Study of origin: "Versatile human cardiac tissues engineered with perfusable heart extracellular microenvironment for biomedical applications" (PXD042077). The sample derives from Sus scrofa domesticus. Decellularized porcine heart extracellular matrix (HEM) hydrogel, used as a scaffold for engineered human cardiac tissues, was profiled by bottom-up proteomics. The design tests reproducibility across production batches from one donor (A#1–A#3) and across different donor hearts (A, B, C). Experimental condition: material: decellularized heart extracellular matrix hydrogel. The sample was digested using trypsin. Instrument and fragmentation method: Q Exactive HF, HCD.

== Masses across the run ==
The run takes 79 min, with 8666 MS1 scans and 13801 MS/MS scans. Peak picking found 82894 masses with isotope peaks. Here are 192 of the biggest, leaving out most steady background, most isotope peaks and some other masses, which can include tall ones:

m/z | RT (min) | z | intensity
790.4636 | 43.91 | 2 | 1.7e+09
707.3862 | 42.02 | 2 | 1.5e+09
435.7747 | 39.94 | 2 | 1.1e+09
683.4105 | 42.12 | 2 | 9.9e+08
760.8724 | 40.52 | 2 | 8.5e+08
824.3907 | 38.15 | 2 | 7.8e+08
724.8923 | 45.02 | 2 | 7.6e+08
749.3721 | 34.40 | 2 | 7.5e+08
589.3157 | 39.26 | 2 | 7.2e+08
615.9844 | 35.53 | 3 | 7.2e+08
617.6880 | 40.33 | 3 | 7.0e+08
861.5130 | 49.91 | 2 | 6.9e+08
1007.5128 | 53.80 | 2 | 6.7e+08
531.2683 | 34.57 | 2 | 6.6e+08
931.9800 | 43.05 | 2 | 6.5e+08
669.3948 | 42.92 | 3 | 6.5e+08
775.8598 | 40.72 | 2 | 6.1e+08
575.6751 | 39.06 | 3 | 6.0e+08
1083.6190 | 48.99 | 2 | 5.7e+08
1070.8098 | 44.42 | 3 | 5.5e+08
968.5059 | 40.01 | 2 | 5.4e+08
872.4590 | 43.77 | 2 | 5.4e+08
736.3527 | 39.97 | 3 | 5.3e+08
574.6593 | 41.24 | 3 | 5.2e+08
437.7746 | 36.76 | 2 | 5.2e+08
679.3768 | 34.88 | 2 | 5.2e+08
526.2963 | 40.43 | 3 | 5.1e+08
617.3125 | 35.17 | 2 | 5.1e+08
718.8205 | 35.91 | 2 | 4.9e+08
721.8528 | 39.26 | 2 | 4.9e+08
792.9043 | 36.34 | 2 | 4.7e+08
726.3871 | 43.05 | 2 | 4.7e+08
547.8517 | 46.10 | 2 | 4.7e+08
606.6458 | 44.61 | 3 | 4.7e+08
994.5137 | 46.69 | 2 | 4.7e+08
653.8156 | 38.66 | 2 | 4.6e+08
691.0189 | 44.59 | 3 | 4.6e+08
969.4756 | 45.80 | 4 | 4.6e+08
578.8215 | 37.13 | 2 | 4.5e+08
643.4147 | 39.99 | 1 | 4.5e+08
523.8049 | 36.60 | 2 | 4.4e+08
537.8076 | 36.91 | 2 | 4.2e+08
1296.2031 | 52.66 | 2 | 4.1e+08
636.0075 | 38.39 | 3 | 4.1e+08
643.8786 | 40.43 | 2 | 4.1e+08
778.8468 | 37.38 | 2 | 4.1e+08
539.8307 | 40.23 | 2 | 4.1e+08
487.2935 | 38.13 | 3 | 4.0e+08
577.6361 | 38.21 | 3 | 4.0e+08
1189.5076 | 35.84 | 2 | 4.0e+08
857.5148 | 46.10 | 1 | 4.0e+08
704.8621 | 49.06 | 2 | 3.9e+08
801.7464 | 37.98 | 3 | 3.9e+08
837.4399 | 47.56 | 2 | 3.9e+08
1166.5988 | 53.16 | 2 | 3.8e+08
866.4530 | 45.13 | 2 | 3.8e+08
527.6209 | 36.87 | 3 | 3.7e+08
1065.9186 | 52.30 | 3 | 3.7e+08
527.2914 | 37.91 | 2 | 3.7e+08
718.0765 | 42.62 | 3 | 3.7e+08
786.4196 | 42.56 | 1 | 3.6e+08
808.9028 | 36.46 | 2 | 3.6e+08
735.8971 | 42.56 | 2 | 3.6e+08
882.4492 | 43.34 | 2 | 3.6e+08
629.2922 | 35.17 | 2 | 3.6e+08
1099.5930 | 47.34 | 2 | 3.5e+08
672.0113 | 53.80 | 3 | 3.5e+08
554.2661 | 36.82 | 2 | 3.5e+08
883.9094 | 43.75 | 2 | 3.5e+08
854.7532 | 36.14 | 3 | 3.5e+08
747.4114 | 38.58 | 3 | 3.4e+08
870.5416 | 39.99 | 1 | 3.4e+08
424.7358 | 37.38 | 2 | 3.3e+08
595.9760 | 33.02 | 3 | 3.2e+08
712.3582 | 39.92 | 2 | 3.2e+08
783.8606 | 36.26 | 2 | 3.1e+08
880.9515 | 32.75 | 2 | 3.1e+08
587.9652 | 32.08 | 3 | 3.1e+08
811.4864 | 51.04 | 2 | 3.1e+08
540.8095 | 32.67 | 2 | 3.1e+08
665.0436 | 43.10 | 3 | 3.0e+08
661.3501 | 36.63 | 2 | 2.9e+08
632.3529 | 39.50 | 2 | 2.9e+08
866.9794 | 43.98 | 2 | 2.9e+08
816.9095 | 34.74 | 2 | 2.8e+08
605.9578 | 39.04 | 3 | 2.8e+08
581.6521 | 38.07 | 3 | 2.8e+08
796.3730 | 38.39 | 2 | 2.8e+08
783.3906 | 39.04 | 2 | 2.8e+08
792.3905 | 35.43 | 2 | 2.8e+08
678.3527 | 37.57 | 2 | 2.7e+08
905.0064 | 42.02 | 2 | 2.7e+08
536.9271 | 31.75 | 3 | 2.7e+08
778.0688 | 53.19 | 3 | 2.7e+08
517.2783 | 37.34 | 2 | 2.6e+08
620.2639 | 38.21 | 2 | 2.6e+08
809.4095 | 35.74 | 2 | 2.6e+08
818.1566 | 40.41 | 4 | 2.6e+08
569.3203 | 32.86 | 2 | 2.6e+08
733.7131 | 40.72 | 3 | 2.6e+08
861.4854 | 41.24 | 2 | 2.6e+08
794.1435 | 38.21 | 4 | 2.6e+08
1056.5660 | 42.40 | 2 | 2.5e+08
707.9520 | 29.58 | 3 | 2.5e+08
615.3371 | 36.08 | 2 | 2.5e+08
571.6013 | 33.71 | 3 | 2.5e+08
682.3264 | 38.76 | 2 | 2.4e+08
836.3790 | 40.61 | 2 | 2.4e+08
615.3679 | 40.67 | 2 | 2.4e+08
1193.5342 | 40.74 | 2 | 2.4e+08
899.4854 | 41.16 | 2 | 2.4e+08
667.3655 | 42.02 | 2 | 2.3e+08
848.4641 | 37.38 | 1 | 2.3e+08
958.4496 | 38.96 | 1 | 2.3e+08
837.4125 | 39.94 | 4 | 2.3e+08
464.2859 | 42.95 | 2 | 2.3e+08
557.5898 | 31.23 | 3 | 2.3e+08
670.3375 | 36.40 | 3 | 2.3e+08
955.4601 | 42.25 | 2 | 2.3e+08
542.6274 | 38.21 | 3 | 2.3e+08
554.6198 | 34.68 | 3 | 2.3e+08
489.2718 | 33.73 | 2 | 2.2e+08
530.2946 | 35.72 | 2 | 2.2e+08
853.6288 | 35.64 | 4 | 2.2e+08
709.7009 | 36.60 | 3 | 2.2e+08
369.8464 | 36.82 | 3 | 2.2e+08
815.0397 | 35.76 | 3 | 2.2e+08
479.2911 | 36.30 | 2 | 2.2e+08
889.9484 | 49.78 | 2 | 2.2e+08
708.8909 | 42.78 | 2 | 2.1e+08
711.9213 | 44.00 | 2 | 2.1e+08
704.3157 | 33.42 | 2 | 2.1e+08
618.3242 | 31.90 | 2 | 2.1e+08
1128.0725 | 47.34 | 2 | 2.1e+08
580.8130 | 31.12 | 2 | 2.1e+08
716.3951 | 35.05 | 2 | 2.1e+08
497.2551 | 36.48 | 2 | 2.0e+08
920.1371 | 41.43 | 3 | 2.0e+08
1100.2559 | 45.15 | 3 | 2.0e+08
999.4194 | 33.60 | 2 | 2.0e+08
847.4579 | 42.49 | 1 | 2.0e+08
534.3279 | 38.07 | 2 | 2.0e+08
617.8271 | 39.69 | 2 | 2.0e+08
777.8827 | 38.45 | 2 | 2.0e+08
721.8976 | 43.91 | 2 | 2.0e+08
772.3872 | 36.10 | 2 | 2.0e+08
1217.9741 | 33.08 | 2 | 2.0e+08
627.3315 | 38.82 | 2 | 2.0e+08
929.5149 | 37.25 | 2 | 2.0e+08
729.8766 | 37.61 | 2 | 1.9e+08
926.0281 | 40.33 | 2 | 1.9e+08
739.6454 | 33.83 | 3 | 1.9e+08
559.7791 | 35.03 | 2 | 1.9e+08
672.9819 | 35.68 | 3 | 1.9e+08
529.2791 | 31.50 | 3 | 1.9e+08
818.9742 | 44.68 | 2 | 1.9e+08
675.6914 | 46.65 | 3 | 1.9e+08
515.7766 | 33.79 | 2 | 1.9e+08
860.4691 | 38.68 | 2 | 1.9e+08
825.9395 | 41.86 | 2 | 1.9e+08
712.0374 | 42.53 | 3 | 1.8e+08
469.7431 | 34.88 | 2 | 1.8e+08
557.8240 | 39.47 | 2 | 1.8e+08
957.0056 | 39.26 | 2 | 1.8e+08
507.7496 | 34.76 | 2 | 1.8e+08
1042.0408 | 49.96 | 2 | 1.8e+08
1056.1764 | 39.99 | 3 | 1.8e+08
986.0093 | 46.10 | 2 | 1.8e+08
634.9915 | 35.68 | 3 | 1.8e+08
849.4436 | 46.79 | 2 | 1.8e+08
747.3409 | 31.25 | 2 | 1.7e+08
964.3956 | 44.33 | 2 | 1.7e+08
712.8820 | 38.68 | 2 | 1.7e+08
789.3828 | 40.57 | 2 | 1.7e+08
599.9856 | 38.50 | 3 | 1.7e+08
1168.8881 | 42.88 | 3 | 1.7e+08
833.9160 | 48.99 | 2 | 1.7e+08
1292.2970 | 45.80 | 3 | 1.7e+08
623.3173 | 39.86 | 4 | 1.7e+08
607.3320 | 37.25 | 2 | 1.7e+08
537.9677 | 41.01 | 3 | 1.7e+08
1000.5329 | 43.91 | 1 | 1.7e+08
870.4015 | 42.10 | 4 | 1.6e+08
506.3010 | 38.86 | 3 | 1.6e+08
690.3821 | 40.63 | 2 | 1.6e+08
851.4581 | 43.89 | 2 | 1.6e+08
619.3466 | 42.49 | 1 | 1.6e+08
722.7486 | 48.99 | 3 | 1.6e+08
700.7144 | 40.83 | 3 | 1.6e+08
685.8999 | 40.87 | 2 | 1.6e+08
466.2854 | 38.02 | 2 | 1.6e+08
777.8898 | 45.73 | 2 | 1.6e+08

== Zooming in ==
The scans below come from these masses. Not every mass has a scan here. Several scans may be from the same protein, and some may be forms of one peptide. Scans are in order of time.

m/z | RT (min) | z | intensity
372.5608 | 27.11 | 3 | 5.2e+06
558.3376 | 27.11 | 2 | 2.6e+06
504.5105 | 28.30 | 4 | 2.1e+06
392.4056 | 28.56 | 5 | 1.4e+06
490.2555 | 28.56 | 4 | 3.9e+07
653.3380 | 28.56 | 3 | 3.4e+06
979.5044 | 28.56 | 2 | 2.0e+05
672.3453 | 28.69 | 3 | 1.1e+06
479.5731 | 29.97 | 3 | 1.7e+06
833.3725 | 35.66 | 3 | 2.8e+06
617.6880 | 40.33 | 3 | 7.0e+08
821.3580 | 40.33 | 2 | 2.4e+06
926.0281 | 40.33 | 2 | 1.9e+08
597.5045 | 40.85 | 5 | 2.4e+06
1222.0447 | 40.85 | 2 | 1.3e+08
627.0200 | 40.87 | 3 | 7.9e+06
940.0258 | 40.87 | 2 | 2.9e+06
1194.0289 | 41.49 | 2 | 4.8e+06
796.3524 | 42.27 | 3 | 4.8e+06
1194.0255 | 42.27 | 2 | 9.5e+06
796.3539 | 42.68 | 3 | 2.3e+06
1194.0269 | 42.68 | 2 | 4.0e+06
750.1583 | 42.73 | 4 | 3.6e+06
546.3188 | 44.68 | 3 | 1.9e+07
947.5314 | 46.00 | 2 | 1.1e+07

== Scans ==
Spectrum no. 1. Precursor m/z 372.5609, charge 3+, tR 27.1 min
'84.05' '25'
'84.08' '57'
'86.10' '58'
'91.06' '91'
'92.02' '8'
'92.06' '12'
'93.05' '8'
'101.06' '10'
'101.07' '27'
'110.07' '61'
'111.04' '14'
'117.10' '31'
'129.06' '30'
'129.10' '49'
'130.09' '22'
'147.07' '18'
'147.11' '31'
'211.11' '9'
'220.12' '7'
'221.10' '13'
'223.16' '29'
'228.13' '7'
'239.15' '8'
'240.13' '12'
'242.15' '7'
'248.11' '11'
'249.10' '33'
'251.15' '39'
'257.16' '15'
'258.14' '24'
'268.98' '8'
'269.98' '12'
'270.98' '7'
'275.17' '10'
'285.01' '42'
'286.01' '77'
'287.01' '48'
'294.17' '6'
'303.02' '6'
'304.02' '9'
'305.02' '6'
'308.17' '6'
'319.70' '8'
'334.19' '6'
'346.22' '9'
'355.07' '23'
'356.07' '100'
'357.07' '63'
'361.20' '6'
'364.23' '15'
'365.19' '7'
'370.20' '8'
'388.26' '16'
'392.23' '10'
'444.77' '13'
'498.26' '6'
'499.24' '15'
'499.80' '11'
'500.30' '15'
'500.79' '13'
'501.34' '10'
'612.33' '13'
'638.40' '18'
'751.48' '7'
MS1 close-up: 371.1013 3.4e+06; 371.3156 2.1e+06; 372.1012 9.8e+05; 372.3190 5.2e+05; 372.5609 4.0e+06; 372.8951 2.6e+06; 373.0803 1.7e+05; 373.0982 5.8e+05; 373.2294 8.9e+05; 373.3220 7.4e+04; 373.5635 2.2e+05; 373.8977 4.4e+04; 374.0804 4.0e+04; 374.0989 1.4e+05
Matched peaks: 147.11 (y1), 275.17 (y2), 388.26 (y3), 501.34 (y4), 638.40 (y5), 319.70 (y5 2+), 751.48 (y6), 444.77 (y7 2+), 228.13 (b2), 365.19 (b3), 308.17 (b5 2+), 129.10 (y1-H2O), 130.09 (y1-NH3), 257.16 (y2-H2O), 258.14 (y2-NH3), 211.11 (b2-NH3), 364.23 (int IHL), 84.05 (immonium Q-NH3), 84.08 (immonium K-NH3), 86.10 (immonium L/I), 101.07 (immonium Q), 110.07 (immonium H)
Candidate: VQHIHLLQK
Match confidence: confident
Could also be: none close
From: Fibrinogen alpha chain (A0A8D1JIP8)

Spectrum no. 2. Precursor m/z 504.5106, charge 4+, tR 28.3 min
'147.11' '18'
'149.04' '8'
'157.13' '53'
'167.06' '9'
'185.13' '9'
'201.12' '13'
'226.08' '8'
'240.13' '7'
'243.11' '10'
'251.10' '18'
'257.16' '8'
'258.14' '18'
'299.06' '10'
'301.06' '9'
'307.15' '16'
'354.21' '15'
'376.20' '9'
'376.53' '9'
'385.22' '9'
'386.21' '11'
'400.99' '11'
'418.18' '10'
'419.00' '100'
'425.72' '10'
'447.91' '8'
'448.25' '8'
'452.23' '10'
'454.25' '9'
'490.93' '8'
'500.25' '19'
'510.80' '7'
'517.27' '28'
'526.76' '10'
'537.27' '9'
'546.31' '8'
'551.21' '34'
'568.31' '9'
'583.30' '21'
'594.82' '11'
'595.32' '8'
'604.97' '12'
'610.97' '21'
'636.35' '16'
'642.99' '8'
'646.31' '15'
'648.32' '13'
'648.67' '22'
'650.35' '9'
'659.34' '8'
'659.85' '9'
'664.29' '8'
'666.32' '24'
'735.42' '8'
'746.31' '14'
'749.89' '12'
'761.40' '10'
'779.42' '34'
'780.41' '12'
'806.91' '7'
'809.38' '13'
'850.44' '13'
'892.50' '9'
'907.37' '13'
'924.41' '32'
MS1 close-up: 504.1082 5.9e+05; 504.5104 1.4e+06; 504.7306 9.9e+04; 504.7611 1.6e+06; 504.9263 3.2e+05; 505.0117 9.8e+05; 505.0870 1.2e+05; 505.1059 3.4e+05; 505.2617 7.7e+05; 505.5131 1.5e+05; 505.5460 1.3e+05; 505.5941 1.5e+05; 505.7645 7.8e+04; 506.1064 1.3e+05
Matched peaks: 147.11 (y1), 517.27 (y4), 646.31 (y5), 809.38 (y6), 924.41 (y7), 526.76 (y8 2+), 583.30 (y9 2+), 610.97 (y14 3+), 648.67 (y15 3+), 185.13 (b2), 636.35 (b5), 735.42 (b6), 850.44 (b7), 425.72 (b7 2+), 546.31 (b9 2+), 749.89 (b12 2+), 500.25 (b12 3+), 806.91 (b13 2+), 257.16 (y2-H2O), 258.14 (y2-NH3), 385.22 (y3-H2O), 386.21 (y3-NH3), 907.37 (y7-NH3), 594.82 (b10-H2O 2+), 595.32 (b10-NH3 2+), 157.13 (a2), 243.11 (int NQ), 452.23 (int EH[Carbamidomethyl]K)
Candidate: ALEH[Carbamidomethyl]KVDLKDYENQQK
Match confidence: doubtful
Could also be: [Carbamidomethyl]-ALEHKVDLKDYENQQK (doubtful); ALEHK[Carbamidomethyl]VDLKDYENQQK (doubtful)
From: Fibrinogen alpha chain (A0A8D1JIP8), if the peptide is right

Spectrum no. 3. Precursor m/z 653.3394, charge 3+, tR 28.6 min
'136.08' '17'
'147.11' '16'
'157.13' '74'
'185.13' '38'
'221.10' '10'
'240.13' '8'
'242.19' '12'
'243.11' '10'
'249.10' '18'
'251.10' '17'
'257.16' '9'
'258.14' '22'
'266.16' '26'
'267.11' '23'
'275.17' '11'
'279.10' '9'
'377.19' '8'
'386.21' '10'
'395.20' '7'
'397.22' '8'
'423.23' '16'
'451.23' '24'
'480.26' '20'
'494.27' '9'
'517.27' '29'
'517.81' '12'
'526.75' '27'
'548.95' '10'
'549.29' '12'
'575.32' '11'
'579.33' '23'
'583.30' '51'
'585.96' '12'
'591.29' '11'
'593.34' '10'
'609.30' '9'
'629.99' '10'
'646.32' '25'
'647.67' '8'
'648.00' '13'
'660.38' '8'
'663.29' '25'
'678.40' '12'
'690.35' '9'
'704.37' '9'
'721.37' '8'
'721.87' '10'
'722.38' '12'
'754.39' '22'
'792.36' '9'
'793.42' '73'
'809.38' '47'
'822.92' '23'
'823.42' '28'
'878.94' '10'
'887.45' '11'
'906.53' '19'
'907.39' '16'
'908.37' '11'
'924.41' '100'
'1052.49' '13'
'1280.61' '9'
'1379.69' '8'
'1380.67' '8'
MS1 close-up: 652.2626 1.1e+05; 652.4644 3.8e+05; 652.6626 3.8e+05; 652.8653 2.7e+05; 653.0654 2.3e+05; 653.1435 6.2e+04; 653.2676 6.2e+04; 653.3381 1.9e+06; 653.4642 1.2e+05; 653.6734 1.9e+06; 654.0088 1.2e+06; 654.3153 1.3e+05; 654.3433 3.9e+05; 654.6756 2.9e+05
Matched peaks: 147.11 (y1), 275.17 (y2), 517.27 (y4), 646.32 (y5), 809.38 (y6), 924.41 (y7), 1052.49 (y8), 526.75 (y8 2+), 583.30 (y9 2+), 1280.61 (y10), 1379.69 (y11), 690.35 (y11 2+), 754.39 (y12 2+), 822.92 (y13 2+), 548.95 (y13 3+), 887.45 (y14 2+), 185.13 (b2), 451.23 (b4), 579.33 (b5), 678.40 (b6), 793.42 (b7), 397.22 (b7 2+), 517.81 (b9 2+), 575.32 (b10 2+), 721.37 (b12 2+), 257.16 (y2-H2O), 258.14 (y2-NH3), 386.21 (y3-NH3), 792.36 (y6-NH3), 907.39 (y7-NH3), 878.94 (y14-NH3 2+), 660.38 (b6-H2O), 157.13 (a2), 423.23 (a4), 647.67 (parent-NH3 3+), 242.19 (int LK), 243.11 (int NQ), 249.10 (int EH-H2O), 251.10 (int DY-CO), 266.16 (int HK), 267.11 (int EH), 279.10 (int DY), 377.19 (int EHK-H2O), 395.20 (int EHK), 480.26 (int HKVD), 494.27 (int EHKV), 136.08 (immonium Y), 549.29 (y13 3+ iso1), 648.00 (parent-NH3 3+ iso1), 721.87 (b12 2+ iso1), 722.38 (b12 2+ iso2), 823.42 (y13 2+ iso1)
Candidate: ALEHKVDLKDYENQQK
Match confidence: confident
Could also be: none close
From: Fibrinogen alpha chain (A0A8D1JIP8)

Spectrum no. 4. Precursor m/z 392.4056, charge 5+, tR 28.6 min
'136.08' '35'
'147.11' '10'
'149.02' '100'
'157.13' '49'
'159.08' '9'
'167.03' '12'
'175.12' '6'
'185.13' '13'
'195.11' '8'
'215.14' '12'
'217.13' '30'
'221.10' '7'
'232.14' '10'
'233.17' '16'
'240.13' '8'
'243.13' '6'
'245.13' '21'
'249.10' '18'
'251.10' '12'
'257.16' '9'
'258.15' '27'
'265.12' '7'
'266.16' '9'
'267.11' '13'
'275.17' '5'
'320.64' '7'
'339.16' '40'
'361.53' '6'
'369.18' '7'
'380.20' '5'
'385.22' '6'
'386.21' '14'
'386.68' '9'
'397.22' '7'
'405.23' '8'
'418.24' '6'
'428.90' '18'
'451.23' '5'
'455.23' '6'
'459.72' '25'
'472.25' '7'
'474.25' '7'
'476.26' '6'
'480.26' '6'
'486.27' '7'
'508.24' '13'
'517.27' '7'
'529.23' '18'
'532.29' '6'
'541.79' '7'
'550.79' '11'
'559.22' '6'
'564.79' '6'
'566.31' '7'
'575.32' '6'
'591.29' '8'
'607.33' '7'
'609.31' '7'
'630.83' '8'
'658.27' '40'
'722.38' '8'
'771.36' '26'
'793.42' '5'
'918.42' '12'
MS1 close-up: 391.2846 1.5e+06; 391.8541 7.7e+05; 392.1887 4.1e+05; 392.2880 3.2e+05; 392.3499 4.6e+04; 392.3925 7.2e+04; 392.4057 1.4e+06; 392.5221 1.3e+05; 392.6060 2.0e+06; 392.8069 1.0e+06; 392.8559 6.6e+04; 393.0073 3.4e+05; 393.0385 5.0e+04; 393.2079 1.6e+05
The same neutral mass as scan 3, at another charge and at about the same time. Shared peaks include that scan's b2, b4, b7, b7 2+, b10 2+, y1, y2 and y4.
Matched peaks: 147.11 (y1), 275.17 (y2), 517.27 (y4), 185.13 (b2), 451.23 (b4), 793.42 (b7), 397.22 (b7 2+), 575.32 (b10 2+), 257.16 (y2-H2O), 258.15 (y2-NH3), 385.22 (y3-H2O), 386.21 (y3-NH3), 566.31 (b10-H2O 2+), 157.13 (a2), 380.20 (int LEH), 480.26 (int HKVD), 136.08 (immonium Y)
Candidate: ALEHKVDLKDYENQQK
Match confidence: fairly confident
Could also be: none close
From: Fibrinogen alpha chain (A0A8D1JIP8)

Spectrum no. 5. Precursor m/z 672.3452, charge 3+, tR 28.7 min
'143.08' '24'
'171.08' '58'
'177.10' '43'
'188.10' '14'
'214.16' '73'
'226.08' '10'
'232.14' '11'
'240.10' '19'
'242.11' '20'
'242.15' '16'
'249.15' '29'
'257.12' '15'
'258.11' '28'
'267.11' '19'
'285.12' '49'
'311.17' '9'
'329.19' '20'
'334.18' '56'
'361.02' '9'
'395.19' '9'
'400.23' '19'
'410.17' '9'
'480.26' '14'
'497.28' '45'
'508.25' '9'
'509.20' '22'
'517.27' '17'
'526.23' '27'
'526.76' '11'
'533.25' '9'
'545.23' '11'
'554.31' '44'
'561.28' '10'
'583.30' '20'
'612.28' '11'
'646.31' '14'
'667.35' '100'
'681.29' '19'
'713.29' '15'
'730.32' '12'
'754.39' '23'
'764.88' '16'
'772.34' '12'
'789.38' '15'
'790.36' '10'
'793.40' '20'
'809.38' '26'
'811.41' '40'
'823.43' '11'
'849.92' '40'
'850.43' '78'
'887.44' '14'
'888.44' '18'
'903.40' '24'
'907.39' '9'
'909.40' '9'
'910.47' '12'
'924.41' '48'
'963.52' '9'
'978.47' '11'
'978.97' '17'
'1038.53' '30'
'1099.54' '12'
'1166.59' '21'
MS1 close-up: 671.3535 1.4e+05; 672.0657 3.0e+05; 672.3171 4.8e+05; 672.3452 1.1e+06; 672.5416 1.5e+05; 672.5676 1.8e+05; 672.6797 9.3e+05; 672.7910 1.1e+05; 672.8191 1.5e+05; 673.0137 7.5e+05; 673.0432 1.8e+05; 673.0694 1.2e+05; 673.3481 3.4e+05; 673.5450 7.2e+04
Compared with scan 3, this peptide measures about 57.02 Da heavier. The peaks in common include that scan's y4, y5, y6, y7, y8 2+, y9 2+, y12 2+ and y14 2+. Shifted by that mass: scan 3's b2 to 242.15, b4 to 508.25, b7 to 850.43.
Matched peaks: 517.27 (y4), 646.31 (y5), 809.38 (y6), 924.41 (y7), 526.76 (y8 2+), 583.30 (y9 2+), 754.39 (y12 2+), 887.44 (y14 2+), 242.15 (b2), 508.25 (b4), 850.43 (b7), 963.52 (b8), 907.39 (y7-NH3), 214.16 (a2), 480.26 (a4)
Candidate: [Carbamidomethyl]-ALEHKVDLKDYENQQK
Match confidence: leaning
Could also be: none close
From: Fibrinogen alpha chain (A0A8D1JIP8), if the peptide is right

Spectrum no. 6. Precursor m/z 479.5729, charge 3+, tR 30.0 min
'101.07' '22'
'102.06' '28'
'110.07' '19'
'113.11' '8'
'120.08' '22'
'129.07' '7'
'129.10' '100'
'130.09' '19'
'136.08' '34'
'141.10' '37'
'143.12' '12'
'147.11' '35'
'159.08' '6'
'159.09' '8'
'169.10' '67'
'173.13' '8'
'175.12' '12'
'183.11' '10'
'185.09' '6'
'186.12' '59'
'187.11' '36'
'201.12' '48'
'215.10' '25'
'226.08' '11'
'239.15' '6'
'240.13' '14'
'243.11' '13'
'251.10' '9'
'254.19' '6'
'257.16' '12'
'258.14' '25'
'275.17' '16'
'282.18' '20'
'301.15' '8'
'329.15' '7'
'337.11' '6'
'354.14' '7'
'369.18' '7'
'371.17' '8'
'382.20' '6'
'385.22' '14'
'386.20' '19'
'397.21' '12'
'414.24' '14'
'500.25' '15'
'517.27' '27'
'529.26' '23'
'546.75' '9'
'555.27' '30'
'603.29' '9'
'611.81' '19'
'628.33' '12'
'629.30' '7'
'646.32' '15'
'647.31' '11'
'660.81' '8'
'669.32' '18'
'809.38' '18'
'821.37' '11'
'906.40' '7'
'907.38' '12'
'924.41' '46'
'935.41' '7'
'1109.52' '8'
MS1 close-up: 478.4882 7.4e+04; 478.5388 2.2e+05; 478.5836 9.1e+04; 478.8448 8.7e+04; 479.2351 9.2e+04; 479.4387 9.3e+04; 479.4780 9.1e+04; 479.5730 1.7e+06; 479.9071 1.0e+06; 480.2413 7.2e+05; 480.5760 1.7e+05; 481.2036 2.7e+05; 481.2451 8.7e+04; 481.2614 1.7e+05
Against scan 4, the neutral mass is about 521.29 Da lighter. Shared peaks include scan 4's y1, y2 and y4.
Matched peaks: 147.11 (y1), 275.17 (y2), 517.27 (y4), 646.32 (y5), 809.38 (y6), 924.41 (y7), 1109.52 (y8), 555.27 (y8 2+), 611.81 (y9 2+), 669.32 (y10 2+), 215.10 (b2), 628.33 (b5), 129.10 (y1-H2O), 130.09 (y1-NH3), 257.16 (y2-H2O), 258.14 (y2-NH3), 385.22 (y3-H2O), 386.20 (y3-NH3), 500.25 (y4-NH3), 629.30 (y5-NH3), 906.40 (y7-H2O), 907.38 (y7-NH3), 546.75 (y8-NH3 2+), 603.29 (y9-NH3 2+), 660.81 (y10-NH3 2+), 187.11 (a2), 371.17 (int NQQ), 414.24 (int DLK[Carbamidomethyl]), 529.26 (int DLK[Carbamidomethyl]D), 101.07 (immonium Q), 102.06 (immonium E), 136.08 (immonium Y)
Candidate: VDLK[Carbamidomethyl]DYENQQK
Match confidence: leaning
Could also be: none close
From: Fibrinogen alpha chain (A0A8D1JIP8), if the peptide is right

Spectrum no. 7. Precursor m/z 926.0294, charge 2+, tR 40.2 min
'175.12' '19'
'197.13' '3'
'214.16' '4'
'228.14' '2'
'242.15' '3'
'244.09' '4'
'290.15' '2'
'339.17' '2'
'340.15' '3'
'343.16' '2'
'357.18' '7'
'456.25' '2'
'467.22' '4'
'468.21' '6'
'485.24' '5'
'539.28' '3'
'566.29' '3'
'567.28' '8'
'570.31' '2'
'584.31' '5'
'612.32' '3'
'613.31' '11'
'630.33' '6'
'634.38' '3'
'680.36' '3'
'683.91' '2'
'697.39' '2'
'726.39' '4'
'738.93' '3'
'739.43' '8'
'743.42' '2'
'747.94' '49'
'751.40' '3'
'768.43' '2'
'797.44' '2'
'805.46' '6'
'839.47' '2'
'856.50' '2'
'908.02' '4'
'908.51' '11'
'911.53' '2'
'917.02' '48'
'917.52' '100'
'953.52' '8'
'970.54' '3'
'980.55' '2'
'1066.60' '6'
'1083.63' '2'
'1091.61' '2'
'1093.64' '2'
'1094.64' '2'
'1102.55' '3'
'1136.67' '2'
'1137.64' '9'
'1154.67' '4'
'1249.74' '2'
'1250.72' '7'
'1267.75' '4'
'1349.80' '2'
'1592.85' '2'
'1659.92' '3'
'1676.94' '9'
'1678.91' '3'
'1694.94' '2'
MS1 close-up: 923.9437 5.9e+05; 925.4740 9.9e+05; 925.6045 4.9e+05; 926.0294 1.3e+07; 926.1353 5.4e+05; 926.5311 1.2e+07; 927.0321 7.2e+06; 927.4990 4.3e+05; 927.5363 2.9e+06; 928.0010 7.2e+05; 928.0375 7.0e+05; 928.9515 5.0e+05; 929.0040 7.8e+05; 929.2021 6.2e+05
Matched peaks: 175.12 (y1), 290.15 (y2), 630.33 (y5), 743.42 (y6), 856.50 (y7), 970.54 (y8), 1083.63 (y9), 1154.67 (y10), 1267.75 (y11), 634.38 (y11 2+), 683.91 (y12 2+), 747.94 (y13 2+), 805.46 (y14 2+), 242.15 (b2), 357.18 (b3), 485.24 (b4), 584.31 (b5), 697.39 (b6), 768.43 (b7), 1676.94 (b15), 612.32 (y5-H2O), 613.31 (y5-NH3), 726.39 (y6-NH3), 839.47 (y7-NH3), 953.52 (y8-NH3), 1066.60 (y9-NH3), 1137.64 (y10-NH3), 1249.74 (y11-H2O), 1250.72 (y11-NH3), 1349.80 (y12-NH3), 738.93 (y13-H2O 2+), 739.43 (y13-NH3 2+), 339.17 (b3-H2O), 340.15 (b3-NH3), 467.22 (b4-H2O), 468.21 (b4-NH3), 566.29 (b5-H2O), 567.28 (b5-NH3), 680.36 (b6-NH3), 751.40 (b7-NH3), 1091.61 (b10-NH3), 1659.92 (b15-NH3), 214.16 (a2), 917.02 (parent-H2O 2+), 917.52 (parent-NH3 2+), 228.14 (int QV), 244.09 (int DQ), 343.16 (int DQV), 456.25 (int LDQV)
Candidate: QLDQVIAINLLPSRDR
Match confidence: confident
Could also be: none close
From: Fibrinogen alpha chain (A0A8D1JIP8)

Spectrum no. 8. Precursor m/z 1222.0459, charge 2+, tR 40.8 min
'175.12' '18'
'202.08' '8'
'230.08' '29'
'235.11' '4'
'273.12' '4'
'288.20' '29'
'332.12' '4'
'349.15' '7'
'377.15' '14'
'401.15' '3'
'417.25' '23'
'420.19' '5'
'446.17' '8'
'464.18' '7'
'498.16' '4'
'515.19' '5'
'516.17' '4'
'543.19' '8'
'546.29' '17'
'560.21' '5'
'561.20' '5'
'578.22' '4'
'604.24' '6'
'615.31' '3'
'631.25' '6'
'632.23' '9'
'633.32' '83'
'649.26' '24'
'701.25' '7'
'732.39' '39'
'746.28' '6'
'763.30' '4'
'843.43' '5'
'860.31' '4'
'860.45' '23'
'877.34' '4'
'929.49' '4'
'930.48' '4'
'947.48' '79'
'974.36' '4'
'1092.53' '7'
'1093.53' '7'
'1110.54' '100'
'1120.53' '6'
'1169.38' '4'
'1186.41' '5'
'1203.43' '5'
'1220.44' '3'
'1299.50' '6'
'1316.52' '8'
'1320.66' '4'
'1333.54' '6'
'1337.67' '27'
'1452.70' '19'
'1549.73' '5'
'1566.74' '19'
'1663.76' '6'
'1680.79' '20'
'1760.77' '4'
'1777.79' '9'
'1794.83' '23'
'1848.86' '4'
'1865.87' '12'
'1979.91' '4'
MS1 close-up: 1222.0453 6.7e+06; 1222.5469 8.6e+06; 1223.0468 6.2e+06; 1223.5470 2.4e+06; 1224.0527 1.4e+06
Matched peaks: 175.12 (y1), 288.20 (y2), 417.25 (y3), 546.29 (y4), 633.32 (y5), 732.39 (y6), 860.45 (y7), 947.48 (y8), 1110.54 (y9), 1337.67 (y11), 1452.70 (y12), 1566.74 (y13), 1680.79 (y14), 1794.83 (y15), 1865.87 (y16), 1979.91 (y17), 230.08 (b2), 377.15 (b3), 464.18 (b4), 578.22 (b5), 649.26 (b6), 763.30 (b7), 877.34 (b8), 1333.54 (b12), 615.31 (y5-H2O), 1092.53 (y9-H2O), 1320.66 (y11-NH3), 1549.73 (y13-NH3), 1663.76 (y14-NH3), 1777.79 (y15-NH3), 446.17 (b4-H2O), 560.21 (b5-H2O), 561.20 (b5-NH3), 631.25 (b6-H2O), 632.23 (b6-NH3), 746.28 (b7-NH3), 860.31 (b8-NH3), 974.36 (b9-NH3), 1203.43 (b11-NH3), 1316.52 (b12-NH3), 202.08 (a2), 349.15 (a3), 235.11 (int FS), 273.12 (int SNA), 420.19 (int FSNA), 1093.53 (y9-H2O iso1)
Candidate: GD[Carbamidomethyl]FSNANNNDNIYSQVSEELR
Match confidence: doubtful
Could also be: [Carbamidomethyl]-GDFSNANNNDNIYSQVSEELR (doubtful)
From: Fibrinogen alpha chain (A0A8D1JIP8), if the peptide is right

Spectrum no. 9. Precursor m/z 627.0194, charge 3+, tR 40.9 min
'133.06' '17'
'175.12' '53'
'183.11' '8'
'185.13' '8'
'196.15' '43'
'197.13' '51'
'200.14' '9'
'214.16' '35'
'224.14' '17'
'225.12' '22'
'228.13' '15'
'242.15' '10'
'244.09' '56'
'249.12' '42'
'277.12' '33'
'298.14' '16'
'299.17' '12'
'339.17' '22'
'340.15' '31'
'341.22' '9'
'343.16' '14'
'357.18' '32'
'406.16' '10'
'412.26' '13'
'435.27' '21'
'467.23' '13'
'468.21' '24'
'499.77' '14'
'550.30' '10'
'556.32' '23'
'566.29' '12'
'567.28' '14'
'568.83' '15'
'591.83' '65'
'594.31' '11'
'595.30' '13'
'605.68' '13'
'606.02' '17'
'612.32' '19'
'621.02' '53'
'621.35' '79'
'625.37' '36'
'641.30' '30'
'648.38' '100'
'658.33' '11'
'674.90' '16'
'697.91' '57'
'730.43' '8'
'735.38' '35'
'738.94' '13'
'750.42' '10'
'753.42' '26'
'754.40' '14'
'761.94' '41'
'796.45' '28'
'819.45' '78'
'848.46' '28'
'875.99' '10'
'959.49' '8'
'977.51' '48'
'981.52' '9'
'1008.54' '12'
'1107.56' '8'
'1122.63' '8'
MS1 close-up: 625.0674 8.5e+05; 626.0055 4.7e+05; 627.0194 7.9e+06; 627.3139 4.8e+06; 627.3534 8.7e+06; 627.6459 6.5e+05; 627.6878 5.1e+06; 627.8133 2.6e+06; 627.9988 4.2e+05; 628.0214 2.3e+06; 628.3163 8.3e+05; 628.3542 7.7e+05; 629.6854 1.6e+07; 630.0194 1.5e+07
Compared with scan 7, this peptide measures about 27.99 Da heavier. The peaks in common include scan 7's b2, b3 and y1. Moved by the same mass, divided by the ion's charge: scan 7's y5 to 658.33, y11 2+ to 648.38, y12 2+ to 697.91, y13 2+ to 761.94, y14 2+ to 819.45.
Matched peaks: 175.12 (y1), 658.33 (y5), 499.77 (y8 2+), 556.32 (y9 2+), 591.83 (y10 2+), 648.38 (y11 2+), 697.91 (y12 2+), 761.94 (y13 2+), 819.45 (y14 2+), 875.99 (y15 2+), 242.15 (b2), 357.18 (b3), 641.30 (y5-NH3), 981.52 (y8-NH3), 753.42 (y13-NH3 2+), 224.14 (b2-H2O), 225.12 (b2-NH3), 339.17 (b3-H2O), 340.15 (b3-NH3), 467.23 (b4-H2O), 468.21 (b4-NH3), 566.29 (b5-H2O), 567.28 (b5-NH3), 750.42 (b7-H2O), 214.16 (a2), 621.02 (parent-H2O 3+), 621.35 (parent-NH3 3+), 185.13 (int IA), 200.14 (int QV-CO), 228.13 (int QV), 244.09 (int DQ), 299.17 (int AIN), 341.22 (int QVI), 343.16 (int DQV), 412.26 (int QVIA)
Candidate: QLDQVIAINLLPS[Formyl]RDR
Match confidence: fairly confident
Could also be: none close
From: Fibrinogen alpha chain (A0A8D1JIP8)

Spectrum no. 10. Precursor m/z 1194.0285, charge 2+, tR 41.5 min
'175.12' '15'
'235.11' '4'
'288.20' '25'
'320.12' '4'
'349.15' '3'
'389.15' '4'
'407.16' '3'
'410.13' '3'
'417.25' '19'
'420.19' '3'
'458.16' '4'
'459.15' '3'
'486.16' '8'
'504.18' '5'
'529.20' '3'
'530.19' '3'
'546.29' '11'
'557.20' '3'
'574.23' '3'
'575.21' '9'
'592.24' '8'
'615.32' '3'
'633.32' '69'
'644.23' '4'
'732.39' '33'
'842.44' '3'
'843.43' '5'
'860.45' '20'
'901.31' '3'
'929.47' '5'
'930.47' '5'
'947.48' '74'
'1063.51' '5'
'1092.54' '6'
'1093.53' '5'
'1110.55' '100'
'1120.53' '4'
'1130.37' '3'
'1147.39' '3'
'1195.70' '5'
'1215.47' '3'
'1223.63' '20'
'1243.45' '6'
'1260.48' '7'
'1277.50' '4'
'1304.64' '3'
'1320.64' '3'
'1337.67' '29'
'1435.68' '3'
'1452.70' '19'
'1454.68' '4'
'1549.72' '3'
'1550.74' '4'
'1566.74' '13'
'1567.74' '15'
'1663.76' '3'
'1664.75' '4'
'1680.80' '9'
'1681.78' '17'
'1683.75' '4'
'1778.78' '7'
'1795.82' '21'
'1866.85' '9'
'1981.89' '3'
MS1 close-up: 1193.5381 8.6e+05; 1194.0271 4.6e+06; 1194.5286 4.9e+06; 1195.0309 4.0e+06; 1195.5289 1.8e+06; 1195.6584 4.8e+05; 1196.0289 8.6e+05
Matched peaks: 175.12 (y1), 288.20 (y2), 417.25 (y3), 546.29 (y4), 633.32 (y5), 732.39 (y6), 860.45 (y7), 947.48 (y8), 1110.55 (y9), 1223.63 (y10), 1337.67 (y11), 1452.70 (y12), 1566.74 (y13), 1681.78 (y14), 1795.82 (y15), 1866.85 (y16), 320.12 (b3), 407.16 (b4), 592.24 (b6), 1277.50 (b12), 842.44 (y7-H2O), 843.43 (y7-NH3), 929.47 (y8-H2O), 1092.54 (y9-H2O), 1093.53 (y9-NH3), 1320.64 (y11-NH3), 1435.68 (y12-NH3), 1549.72 (y13-NH3), 1663.76 (y14-H2O), 1664.75 (y14-NH3), 1778.78 (y15-NH3), 389.15 (b4-H2O), 504.18 (b5-NH3), 574.23 (b6-H2O), 575.21 (b6-NH3), 1147.39 (b11-NH3), 1260.48 (b12-NH3), 235.11 (int FS), 349.15 (int FSN), 420.19 (int FSNA), 1550.74 (y13-NH3 iso1), 1567.74 (y13 iso1)
Candidate: GDFSNANN[Deamidated]NDNIYSQVSEELR
Match confidence: leaning
Could also be: GDFSNANNN[Deamidated]DNIYSQVSEELR (doubtful); GDFSNAN[Deamidated]NNDNIYSQVSEELR (doubtful)
From: Fibrinogen alpha chain (A0A8D1JIP8)

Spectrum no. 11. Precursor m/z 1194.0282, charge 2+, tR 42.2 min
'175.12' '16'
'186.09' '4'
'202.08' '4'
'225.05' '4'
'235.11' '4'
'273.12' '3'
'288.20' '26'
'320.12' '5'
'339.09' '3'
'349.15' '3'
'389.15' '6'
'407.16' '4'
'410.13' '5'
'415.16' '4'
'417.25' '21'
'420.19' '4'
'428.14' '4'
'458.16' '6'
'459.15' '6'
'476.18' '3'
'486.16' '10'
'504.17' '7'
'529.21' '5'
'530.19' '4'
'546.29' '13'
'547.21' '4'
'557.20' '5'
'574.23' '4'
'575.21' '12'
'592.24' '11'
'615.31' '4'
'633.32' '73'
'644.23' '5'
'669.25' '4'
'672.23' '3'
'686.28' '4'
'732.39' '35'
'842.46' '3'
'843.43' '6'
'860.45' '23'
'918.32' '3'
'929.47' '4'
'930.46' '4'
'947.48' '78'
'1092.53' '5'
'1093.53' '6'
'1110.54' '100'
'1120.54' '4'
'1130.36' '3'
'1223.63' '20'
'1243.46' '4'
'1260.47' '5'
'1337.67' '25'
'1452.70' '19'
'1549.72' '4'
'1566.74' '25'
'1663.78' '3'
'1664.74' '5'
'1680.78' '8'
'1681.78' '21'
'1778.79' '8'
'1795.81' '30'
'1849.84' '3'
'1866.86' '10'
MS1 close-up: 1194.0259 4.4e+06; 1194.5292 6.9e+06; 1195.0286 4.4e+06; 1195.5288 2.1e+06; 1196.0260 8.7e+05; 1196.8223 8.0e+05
Matched peaks: 175.12 (y1), 288.20 (y2), 417.25 (y3), 546.29 (y4), 633.32 (y5), 732.39 (y6), 860.45 (y7), 947.48 (y8), 1110.54 (y9), 1223.63 (y10), 1337.67 (y11), 1452.70 (y12), 1566.74 (y13), 1681.78 (y14), 1795.81 (y15), 1866.86 (y16), 320.12 (b3), 407.16 (b4), 592.24 (b6), 615.31 (y5-H2O), 843.43 (y7-NH3), 929.47 (y8-H2O), 930.46 (y8-NH3), 1092.53 (y9-H2O), 1549.72 (y13-NH3), 1664.74 (y14-NH3), 1778.79 (y15-NH3), 389.15 (b4-H2O), 504.17 (b5-NH3), 574.23 (b6-H2O), 575.21 (b6-NH3), 918.32 (b9-NH3), 1260.47 (b12-NH3), 186.09 (int NA), 202.08 (int SN), 235.11 (int FS), 273.12 (int SNA), 349.15 (int FSN), 415.16 (int NANN[Deamidated]), 420.19 (int FSNA), 459.15 (int NN[Deamidated]ND), 1093.53 (y9-H2O iso1)
Candidate: GDFSNANN[Deamidated]NDNIYSQVSEELR
Match confidence: fairly confident
Could also be: GDFSNAN[Deamidated]NNDNIYSQVSEELR (doubtful)
From: Fibrinogen alpha chain (A0A8D1JIP8)

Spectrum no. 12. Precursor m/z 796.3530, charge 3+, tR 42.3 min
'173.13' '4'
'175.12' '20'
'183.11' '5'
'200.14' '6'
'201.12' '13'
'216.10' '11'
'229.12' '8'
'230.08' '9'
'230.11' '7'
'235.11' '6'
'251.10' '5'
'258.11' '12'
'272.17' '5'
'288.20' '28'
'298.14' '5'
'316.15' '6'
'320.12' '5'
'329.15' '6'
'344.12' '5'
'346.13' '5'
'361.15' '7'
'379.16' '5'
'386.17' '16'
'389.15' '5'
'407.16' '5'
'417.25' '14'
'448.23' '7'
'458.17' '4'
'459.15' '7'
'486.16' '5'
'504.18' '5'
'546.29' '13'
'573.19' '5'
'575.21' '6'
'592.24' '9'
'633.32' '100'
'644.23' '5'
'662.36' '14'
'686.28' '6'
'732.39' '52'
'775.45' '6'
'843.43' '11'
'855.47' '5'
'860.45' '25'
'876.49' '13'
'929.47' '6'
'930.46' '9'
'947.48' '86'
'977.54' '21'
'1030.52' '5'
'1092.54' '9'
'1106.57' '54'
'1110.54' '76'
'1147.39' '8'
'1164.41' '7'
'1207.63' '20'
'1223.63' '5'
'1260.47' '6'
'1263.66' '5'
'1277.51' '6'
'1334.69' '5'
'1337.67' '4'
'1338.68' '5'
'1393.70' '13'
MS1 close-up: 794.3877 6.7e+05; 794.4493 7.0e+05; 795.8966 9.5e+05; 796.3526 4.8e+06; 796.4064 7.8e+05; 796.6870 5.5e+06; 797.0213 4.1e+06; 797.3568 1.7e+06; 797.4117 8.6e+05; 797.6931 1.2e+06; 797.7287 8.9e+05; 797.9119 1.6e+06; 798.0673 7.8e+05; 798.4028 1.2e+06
Matched peaks: 175.12 (y1), 288.20 (y2), 417.25 (y3), 546.29 (y4), 633.32 (y5), 732.39 (y6), 860.45 (y7), 947.48 (y8), 1110.54 (y9), 1223.63 (y10), 1337.67 (y11), 320.12 (b3), 407.16 (b4), 592.24 (b6), 1164.41 (b11), 1277.51 (b12), 843.43 (y7-NH3), 929.47 (y8-H2O), 930.46 (y8-NH3), 1092.54 (y9-H2O), 389.15 (b4-H2O), 504.18 (b5-NH3), 575.21 (b6-NH3), 1147.39 (b11-NH3), 379.16 (a4), 216.10 (int SQ), 230.08 (int NN[Deamidated]), 235.11 (int FS), 251.10 (int YS), 298.14 (int VSE-H2O), 316.15 (int VSE), 344.12 (int NN[Deamidated]N), 346.13 (int SEE), 459.15 (int NN[Deamidated]ND), 1338.68 (y11 iso1)
Candidate: GDFSNANN[Deamidated]NDNIYSQVSEELR
Match confidence: doubtful
Could also be: GDFSNANNN[Deamidated]DNIYSQVSEELR (doubtful); GDFSNAN[Deamidated]NNDNIYSQVSEELR (doubtful)
From: Fibrinogen alpha chain (A0A8D1JIP8)

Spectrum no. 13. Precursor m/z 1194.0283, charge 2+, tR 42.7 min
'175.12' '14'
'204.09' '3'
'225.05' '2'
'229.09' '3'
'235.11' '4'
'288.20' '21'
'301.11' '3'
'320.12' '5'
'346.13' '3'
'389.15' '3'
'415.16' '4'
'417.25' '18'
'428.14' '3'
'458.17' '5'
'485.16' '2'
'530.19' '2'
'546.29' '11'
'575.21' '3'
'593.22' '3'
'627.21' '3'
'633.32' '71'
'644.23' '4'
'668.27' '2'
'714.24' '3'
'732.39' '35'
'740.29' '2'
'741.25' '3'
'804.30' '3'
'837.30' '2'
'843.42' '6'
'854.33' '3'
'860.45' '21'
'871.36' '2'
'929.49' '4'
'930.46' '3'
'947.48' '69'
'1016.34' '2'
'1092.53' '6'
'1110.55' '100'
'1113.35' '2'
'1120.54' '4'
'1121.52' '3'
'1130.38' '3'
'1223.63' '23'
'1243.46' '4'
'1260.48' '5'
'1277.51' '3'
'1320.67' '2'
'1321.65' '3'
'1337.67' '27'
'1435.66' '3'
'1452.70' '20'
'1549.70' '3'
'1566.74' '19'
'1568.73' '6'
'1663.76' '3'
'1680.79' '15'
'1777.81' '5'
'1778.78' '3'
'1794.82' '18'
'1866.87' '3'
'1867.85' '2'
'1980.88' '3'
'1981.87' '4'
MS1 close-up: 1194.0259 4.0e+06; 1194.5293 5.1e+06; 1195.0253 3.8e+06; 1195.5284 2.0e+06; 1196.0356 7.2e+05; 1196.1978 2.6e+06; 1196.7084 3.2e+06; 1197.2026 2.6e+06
Same precursor as scan 11 and at about the same time. A modification may sit on another residue here, which would move the fragments between the two sites. Shared peaks include scan 11's y6, y7, y8, y9, y10, y11, y12 and y13.
Matched peaks: 175.12 (y1), 288.20 (y2), 417.25 (y3), 546.29 (y4), 633.32 (y5), 732.39 (y6), 860.45 (y7), 947.48 (y8), 1110.55 (y9), 1223.63 (y10), 1337.67 (y11), 1452.70 (y12), 1566.74 (y13), 1680.79 (y14), 1794.82 (y15), 1980.88 (y17), 320.12 (b3), 593.22 (b6), 1277.51 (b12), 843.42 (y7-NH3), 930.46 (y8-NH3), 1092.53 (y9-H2O), 1435.66 (y12-NH3), 1663.76 (y14-NH3), 1777.81 (y15-NH3), 389.15 (b4-H2O), 575.21 (b6-H2O), 1260.48 (b12-NH3), 229.09 (int NN), 235.11 (int FS), 301.11 (int N[Deamidated]AN), 415.16 (int N[Deamidated]ANN), 458.17 (int NNND), 1981.87 (y17 iso1)
Candidate: GDFSN[Deamidated]ANNNDNIYSQVSEELR
Match confidence: fairly confident
Could also be: none close
From: Fibrinogen alpha chain (A0A8D1JIP8)

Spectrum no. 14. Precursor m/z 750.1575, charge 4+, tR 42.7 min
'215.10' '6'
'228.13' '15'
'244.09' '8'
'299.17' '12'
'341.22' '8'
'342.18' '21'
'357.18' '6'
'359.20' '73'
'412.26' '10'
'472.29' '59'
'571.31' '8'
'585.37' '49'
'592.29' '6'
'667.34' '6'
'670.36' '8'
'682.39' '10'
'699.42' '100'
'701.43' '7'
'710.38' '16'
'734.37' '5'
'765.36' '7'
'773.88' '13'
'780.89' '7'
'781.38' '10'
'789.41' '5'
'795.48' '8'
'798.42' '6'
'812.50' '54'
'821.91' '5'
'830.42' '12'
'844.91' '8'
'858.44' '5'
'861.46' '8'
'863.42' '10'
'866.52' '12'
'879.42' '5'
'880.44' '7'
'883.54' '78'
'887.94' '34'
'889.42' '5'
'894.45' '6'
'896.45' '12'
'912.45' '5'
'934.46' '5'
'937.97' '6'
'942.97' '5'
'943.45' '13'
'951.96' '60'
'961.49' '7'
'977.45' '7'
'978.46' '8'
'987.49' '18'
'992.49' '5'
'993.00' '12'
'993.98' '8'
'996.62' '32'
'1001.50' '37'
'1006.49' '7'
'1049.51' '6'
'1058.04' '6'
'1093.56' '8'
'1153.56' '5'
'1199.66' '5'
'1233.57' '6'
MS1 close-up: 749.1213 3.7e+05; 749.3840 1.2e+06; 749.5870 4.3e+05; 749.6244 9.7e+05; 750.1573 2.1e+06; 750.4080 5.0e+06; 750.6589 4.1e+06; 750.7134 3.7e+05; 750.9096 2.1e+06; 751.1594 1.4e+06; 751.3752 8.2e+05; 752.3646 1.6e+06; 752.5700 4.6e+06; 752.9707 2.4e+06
Matched peaks: 359.20 (y3), 472.29 (y4), 585.37 (y5), 699.42 (y6), 812.50 (y7), 883.54 (y8), 996.62 (y9), 215.10 (b2), 571.31 (b5), 734.37 (b6), 863.42 (b7), 977.45 (b8), 1233.57 (b10), 773.88 (b12 2+), 830.42 (b13 2+), 887.94 (b14 2+), 592.29 (b14 3+), 951.96 (b15 2+), 1001.50 (b16 2+), 1058.04 (b17 2+), 1093.56 (b18 2+), 342.18 (y3-NH3), 228.13 (y4-NH3 2+), 682.39 (y6-NH3), 795.48 (y7-NH3), 765.36 (b12-NH3 2+), 821.91 (b13-NH3 2+), 879.42 (b14-NH3 2+), 942.97 (b15-H2O 2+), 943.45 (b15-NH3 2+), 992.49 (b16-H2O 2+), 244.09 (int EN), 299.17 (int AIN), 357.18 (int QLD), 412.26 (int QVIA), 978.46 (b8 iso1)
Candidate: VDLKDYENQQK[Carbamidomethyl]QLDQVIAINLLPSR
Match confidence: leaning
Could also be: none close
From: Fibrinogen alpha chain (A0A8D1JIP8), if the peptide is right

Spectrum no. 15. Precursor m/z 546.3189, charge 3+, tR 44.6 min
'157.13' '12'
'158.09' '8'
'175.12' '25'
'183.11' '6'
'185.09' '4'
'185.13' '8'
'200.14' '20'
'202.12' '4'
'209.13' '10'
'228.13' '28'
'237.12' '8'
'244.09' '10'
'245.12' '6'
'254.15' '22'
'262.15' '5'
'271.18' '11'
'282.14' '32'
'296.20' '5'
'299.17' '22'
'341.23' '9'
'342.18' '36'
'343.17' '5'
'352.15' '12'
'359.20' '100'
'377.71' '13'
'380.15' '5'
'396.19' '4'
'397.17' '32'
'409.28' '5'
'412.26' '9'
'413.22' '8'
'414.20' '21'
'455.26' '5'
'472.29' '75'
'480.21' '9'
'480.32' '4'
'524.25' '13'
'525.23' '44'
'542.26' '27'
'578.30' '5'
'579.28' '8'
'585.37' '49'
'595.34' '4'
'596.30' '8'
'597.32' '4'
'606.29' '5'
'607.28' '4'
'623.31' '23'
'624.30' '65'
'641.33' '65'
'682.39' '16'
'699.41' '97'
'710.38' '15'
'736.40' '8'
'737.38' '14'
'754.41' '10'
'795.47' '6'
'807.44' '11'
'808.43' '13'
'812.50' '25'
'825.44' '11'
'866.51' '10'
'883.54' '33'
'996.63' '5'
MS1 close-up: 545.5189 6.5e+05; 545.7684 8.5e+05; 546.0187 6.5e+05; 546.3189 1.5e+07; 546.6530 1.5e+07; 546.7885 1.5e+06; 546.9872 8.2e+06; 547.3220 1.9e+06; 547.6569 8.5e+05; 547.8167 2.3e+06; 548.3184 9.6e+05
Matched peaks: 175.12 (y1), 262.15 (y2), 359.20 (y3), 472.29 (y4), 585.37 (y5), 699.41 (y6), 812.50 (y7), 883.54 (y8), 996.63 (y9), 299.17 (b2), 414.20 (b3), 542.26 (b4), 641.33 (b5), 754.41 (b6), 825.44 (b7), 245.12 (y2-NH3), 342.18 (y3-NH3), 455.26 (y4-NH3), 228.13 (y4-NH3 2+), 682.39 (y6-NH3), 795.47 (y7-NH3), 866.51 (y8-NH3), 282.14 (b2-NH3), 396.19 (b3-H2O), 397.17 (b3-NH3), 524.25 (b4-H2O), 525.23 (b4-NH3), 623.31 (b5-H2O), 624.30 (b5-NH3), 736.40 (b6-H2O), 737.38 (b6-NH3), 807.44 (b7-H2O), 158.09 (a1), 271.18 (a2), 157.13 (int IA-CO), 185.09 (int PS), 185.13 (int IA), 244.09 (int DQ), 412.26 (int QVIA)
Candidate: [Carbamidomethyl]-QLDQVIAINLLPSR
Match confidence: doubtful
Could also be: none close
From: Fibrinogen alpha chain (A0A8D1JIP8), if the peptide is right

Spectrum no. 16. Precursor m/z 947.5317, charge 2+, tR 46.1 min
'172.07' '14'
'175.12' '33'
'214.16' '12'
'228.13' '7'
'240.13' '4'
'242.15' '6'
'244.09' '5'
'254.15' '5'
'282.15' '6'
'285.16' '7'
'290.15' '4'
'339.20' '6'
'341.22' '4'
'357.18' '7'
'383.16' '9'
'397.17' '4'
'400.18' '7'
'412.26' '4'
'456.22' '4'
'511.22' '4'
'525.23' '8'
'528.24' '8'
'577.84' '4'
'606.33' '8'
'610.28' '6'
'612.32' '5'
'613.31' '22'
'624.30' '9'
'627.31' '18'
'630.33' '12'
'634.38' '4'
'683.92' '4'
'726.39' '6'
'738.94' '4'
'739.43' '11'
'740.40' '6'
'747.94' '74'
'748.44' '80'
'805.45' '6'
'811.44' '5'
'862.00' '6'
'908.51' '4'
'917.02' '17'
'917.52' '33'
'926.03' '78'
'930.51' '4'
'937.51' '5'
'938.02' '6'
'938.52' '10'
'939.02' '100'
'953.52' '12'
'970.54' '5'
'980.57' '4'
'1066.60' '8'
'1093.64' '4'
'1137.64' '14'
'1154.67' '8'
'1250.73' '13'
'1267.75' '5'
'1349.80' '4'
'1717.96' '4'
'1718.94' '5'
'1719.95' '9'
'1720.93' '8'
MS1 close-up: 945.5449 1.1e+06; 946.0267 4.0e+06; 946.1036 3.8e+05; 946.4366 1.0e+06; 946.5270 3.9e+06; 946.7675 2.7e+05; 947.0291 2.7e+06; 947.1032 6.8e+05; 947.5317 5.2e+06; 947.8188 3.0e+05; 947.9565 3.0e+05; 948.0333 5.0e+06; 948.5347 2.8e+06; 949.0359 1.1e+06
Against scan 7, the neutral mass is about 43.00 Da heavier. Recurring here: that scan's y5, y8, y10, y11, y11 2+, y12 2+, y13 2+ and y14 2+. Moved by the same mass: that scan's b2 to 285.16, b3 to 400.18, b4 to 528.24, b5 to 627.31, b6 to 740.40.
Matched peaks: 175.12 (y1), 290.15 (y2), 630.33 (y5), 970.54 (y8), 1154.67 (y10), 577.84 (y10 2+), 1267.75 (y11), 634.38 (y11 2+), 683.92 (y12 2+), 747.94 (y13 2+), 805.45 (y14 2+), 862.00 (y15 2+), 172.07 (b1), 285.16 (b2), 400.18 (b3), 528.24 (b4), 627.31 (b5), 740.40 (b6), 811.44 (b7), 1719.95 (b15), 612.32 (y5-H2O), 613.31 (y5-NH3), 726.39 (y6-NH3), 953.52 (y8-NH3), 1066.60 (y9-NH3), 1137.64 (y10-NH3), 1250.73 (y11-NH3), 1349.80 (y12-NH3), 738.94 (y13-H2O 2+), 739.43 (y13-NH3 2+), 383.16 (b3-NH3), 511.22 (b4-NH3), 610.28 (b5-NH3), 938.52 (parent-H2O 2+), 939.02 (parent-NH3 2+), 228.13 (int QV), 244.09 (int DQ), 341.22 (int QVI), 357.18 (int LDQ), 412.26 (int QVIA), 456.22 (int PSRD), 748.44 (y13 2+ iso1)
Candidate: [Carbamyl]-QLDQVIAINLLPSRDR
Match confidence: fairly confident
Could also be: none close
From: Fibrinogen alpha chain (A0A8D1JIP8)

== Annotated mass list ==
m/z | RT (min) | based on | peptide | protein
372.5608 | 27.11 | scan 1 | VQHIHLLQK | Fibrinogen alpha chain (A0A8D1JIP8)
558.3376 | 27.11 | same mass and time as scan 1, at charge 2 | VQHIHLLQK | Fibrinogen alpha chain (A0A8D1JIP8)
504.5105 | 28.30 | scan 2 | ALEH[Carbamidomethyl]KVDLKDYENQQK (only a guess) | Fibrinogen alpha chain (A0A8D1JIP8), if the peptide is right
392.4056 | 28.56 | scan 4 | ALEHKVDLKDYENQQK | Fibrinogen alpha chain (A0A8D1JIP8)
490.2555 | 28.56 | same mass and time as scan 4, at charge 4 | ALEHKVDLKDYENQQK | Fibrinogen alpha chain (A0A8D1JIP8)
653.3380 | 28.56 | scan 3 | ALEHKVDLKDYENQQK | Fibrinogen alpha chain (A0A8D1JIP8)
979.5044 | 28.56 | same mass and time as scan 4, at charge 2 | ALEHKVDLKDYENQQK | Fibrinogen alpha chain (A0A8D1JIP8)
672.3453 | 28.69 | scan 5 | [Carbamidomethyl]-ALEHKVDLKDYENQQK (uncertain) | Fibrinogen alpha chain (A0A8D1JIP8), if the peptide is right
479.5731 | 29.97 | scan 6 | VDLK[Carbamidomethyl]DYENQQK (uncertain) | Fibrinogen alpha chain (A0A8D1JIP8), if the peptide is right
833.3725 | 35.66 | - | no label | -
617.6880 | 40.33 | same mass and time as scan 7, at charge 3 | QLDQVIAINLLPSRDR | Fibrinogen alpha chain (A0A8D1JIP8)
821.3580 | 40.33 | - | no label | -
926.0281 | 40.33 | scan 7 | QLDQVIAINLLPSRDR | Fibrinogen alpha chain (A0A8D1JIP8)
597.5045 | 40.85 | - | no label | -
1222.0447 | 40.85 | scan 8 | GD[Carbamidomethyl]FSNANNNDNIYSQVSEELR (only a guess) | Fibrinogen alpha chain (A0A8D1JIP8), if the peptide is right
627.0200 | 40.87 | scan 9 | QLDQVIAINLLPS[Formyl]RDR | Fibrinogen alpha chain (A0A8D1JIP8)
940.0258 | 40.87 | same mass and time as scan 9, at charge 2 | QLDQVIAINLLPS[Formyl]RDR | Fibrinogen alpha chain (A0A8D1JIP8)
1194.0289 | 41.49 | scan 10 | GDFSNANN[Deamidated]NDNIYSQVSEELR (site uncertain) | Fibrinogen alpha chain (A0A8D1JIP8)
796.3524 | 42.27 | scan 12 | GDFSNANN[Deamidated]NDNIYSQVSEELR (site uncertain) | Fibrinogen alpha chain (A0A8D1JIP8)
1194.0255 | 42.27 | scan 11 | GDFSNANN[Deamidated]NDNIYSQVSEELR (site uncertain) | Fibrinogen alpha chain (A0A8D1JIP8)
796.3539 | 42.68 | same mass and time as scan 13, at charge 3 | GDFSN[Deamidated]ANNNDNIYSQVSEELR | Fibrinogen alpha chain (A0A8D1JIP8)
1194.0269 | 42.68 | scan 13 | GDFSN[Deamidated]ANNNDNIYSQVSEELR | Fibrinogen alpha chain (A0A8D1JIP8)
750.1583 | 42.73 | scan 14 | VDLKDYENQQK[Carbamidomethyl]QLDQVIAINLLPSR (uncertain) | Fibrinogen alpha chain (A0A8D1JIP8), if the peptide is right
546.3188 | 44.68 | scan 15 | [Carbamidomethyl]-QLDQVIAINLLPSR (only a guess) | Fibrinogen alpha chain (A0A8D1JIP8), if the peptide is right
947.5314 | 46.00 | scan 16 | [Carbamyl]-QLDQVIAINLLPSRDR | Fibrinogen alpha chain (A0A8D1JIP8)

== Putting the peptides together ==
- Scans 1, 3, 4, 7, 9, 10, 11, 12, 13 and 16: 4 peptides of Fibrinogen alpha chain (A0A8D1JIP8). These scans cover residues 116-136, 150-158 and 188-219 of its 923 residues. Scans 2, 5, 6, 8, 14 and 15 may belong here too.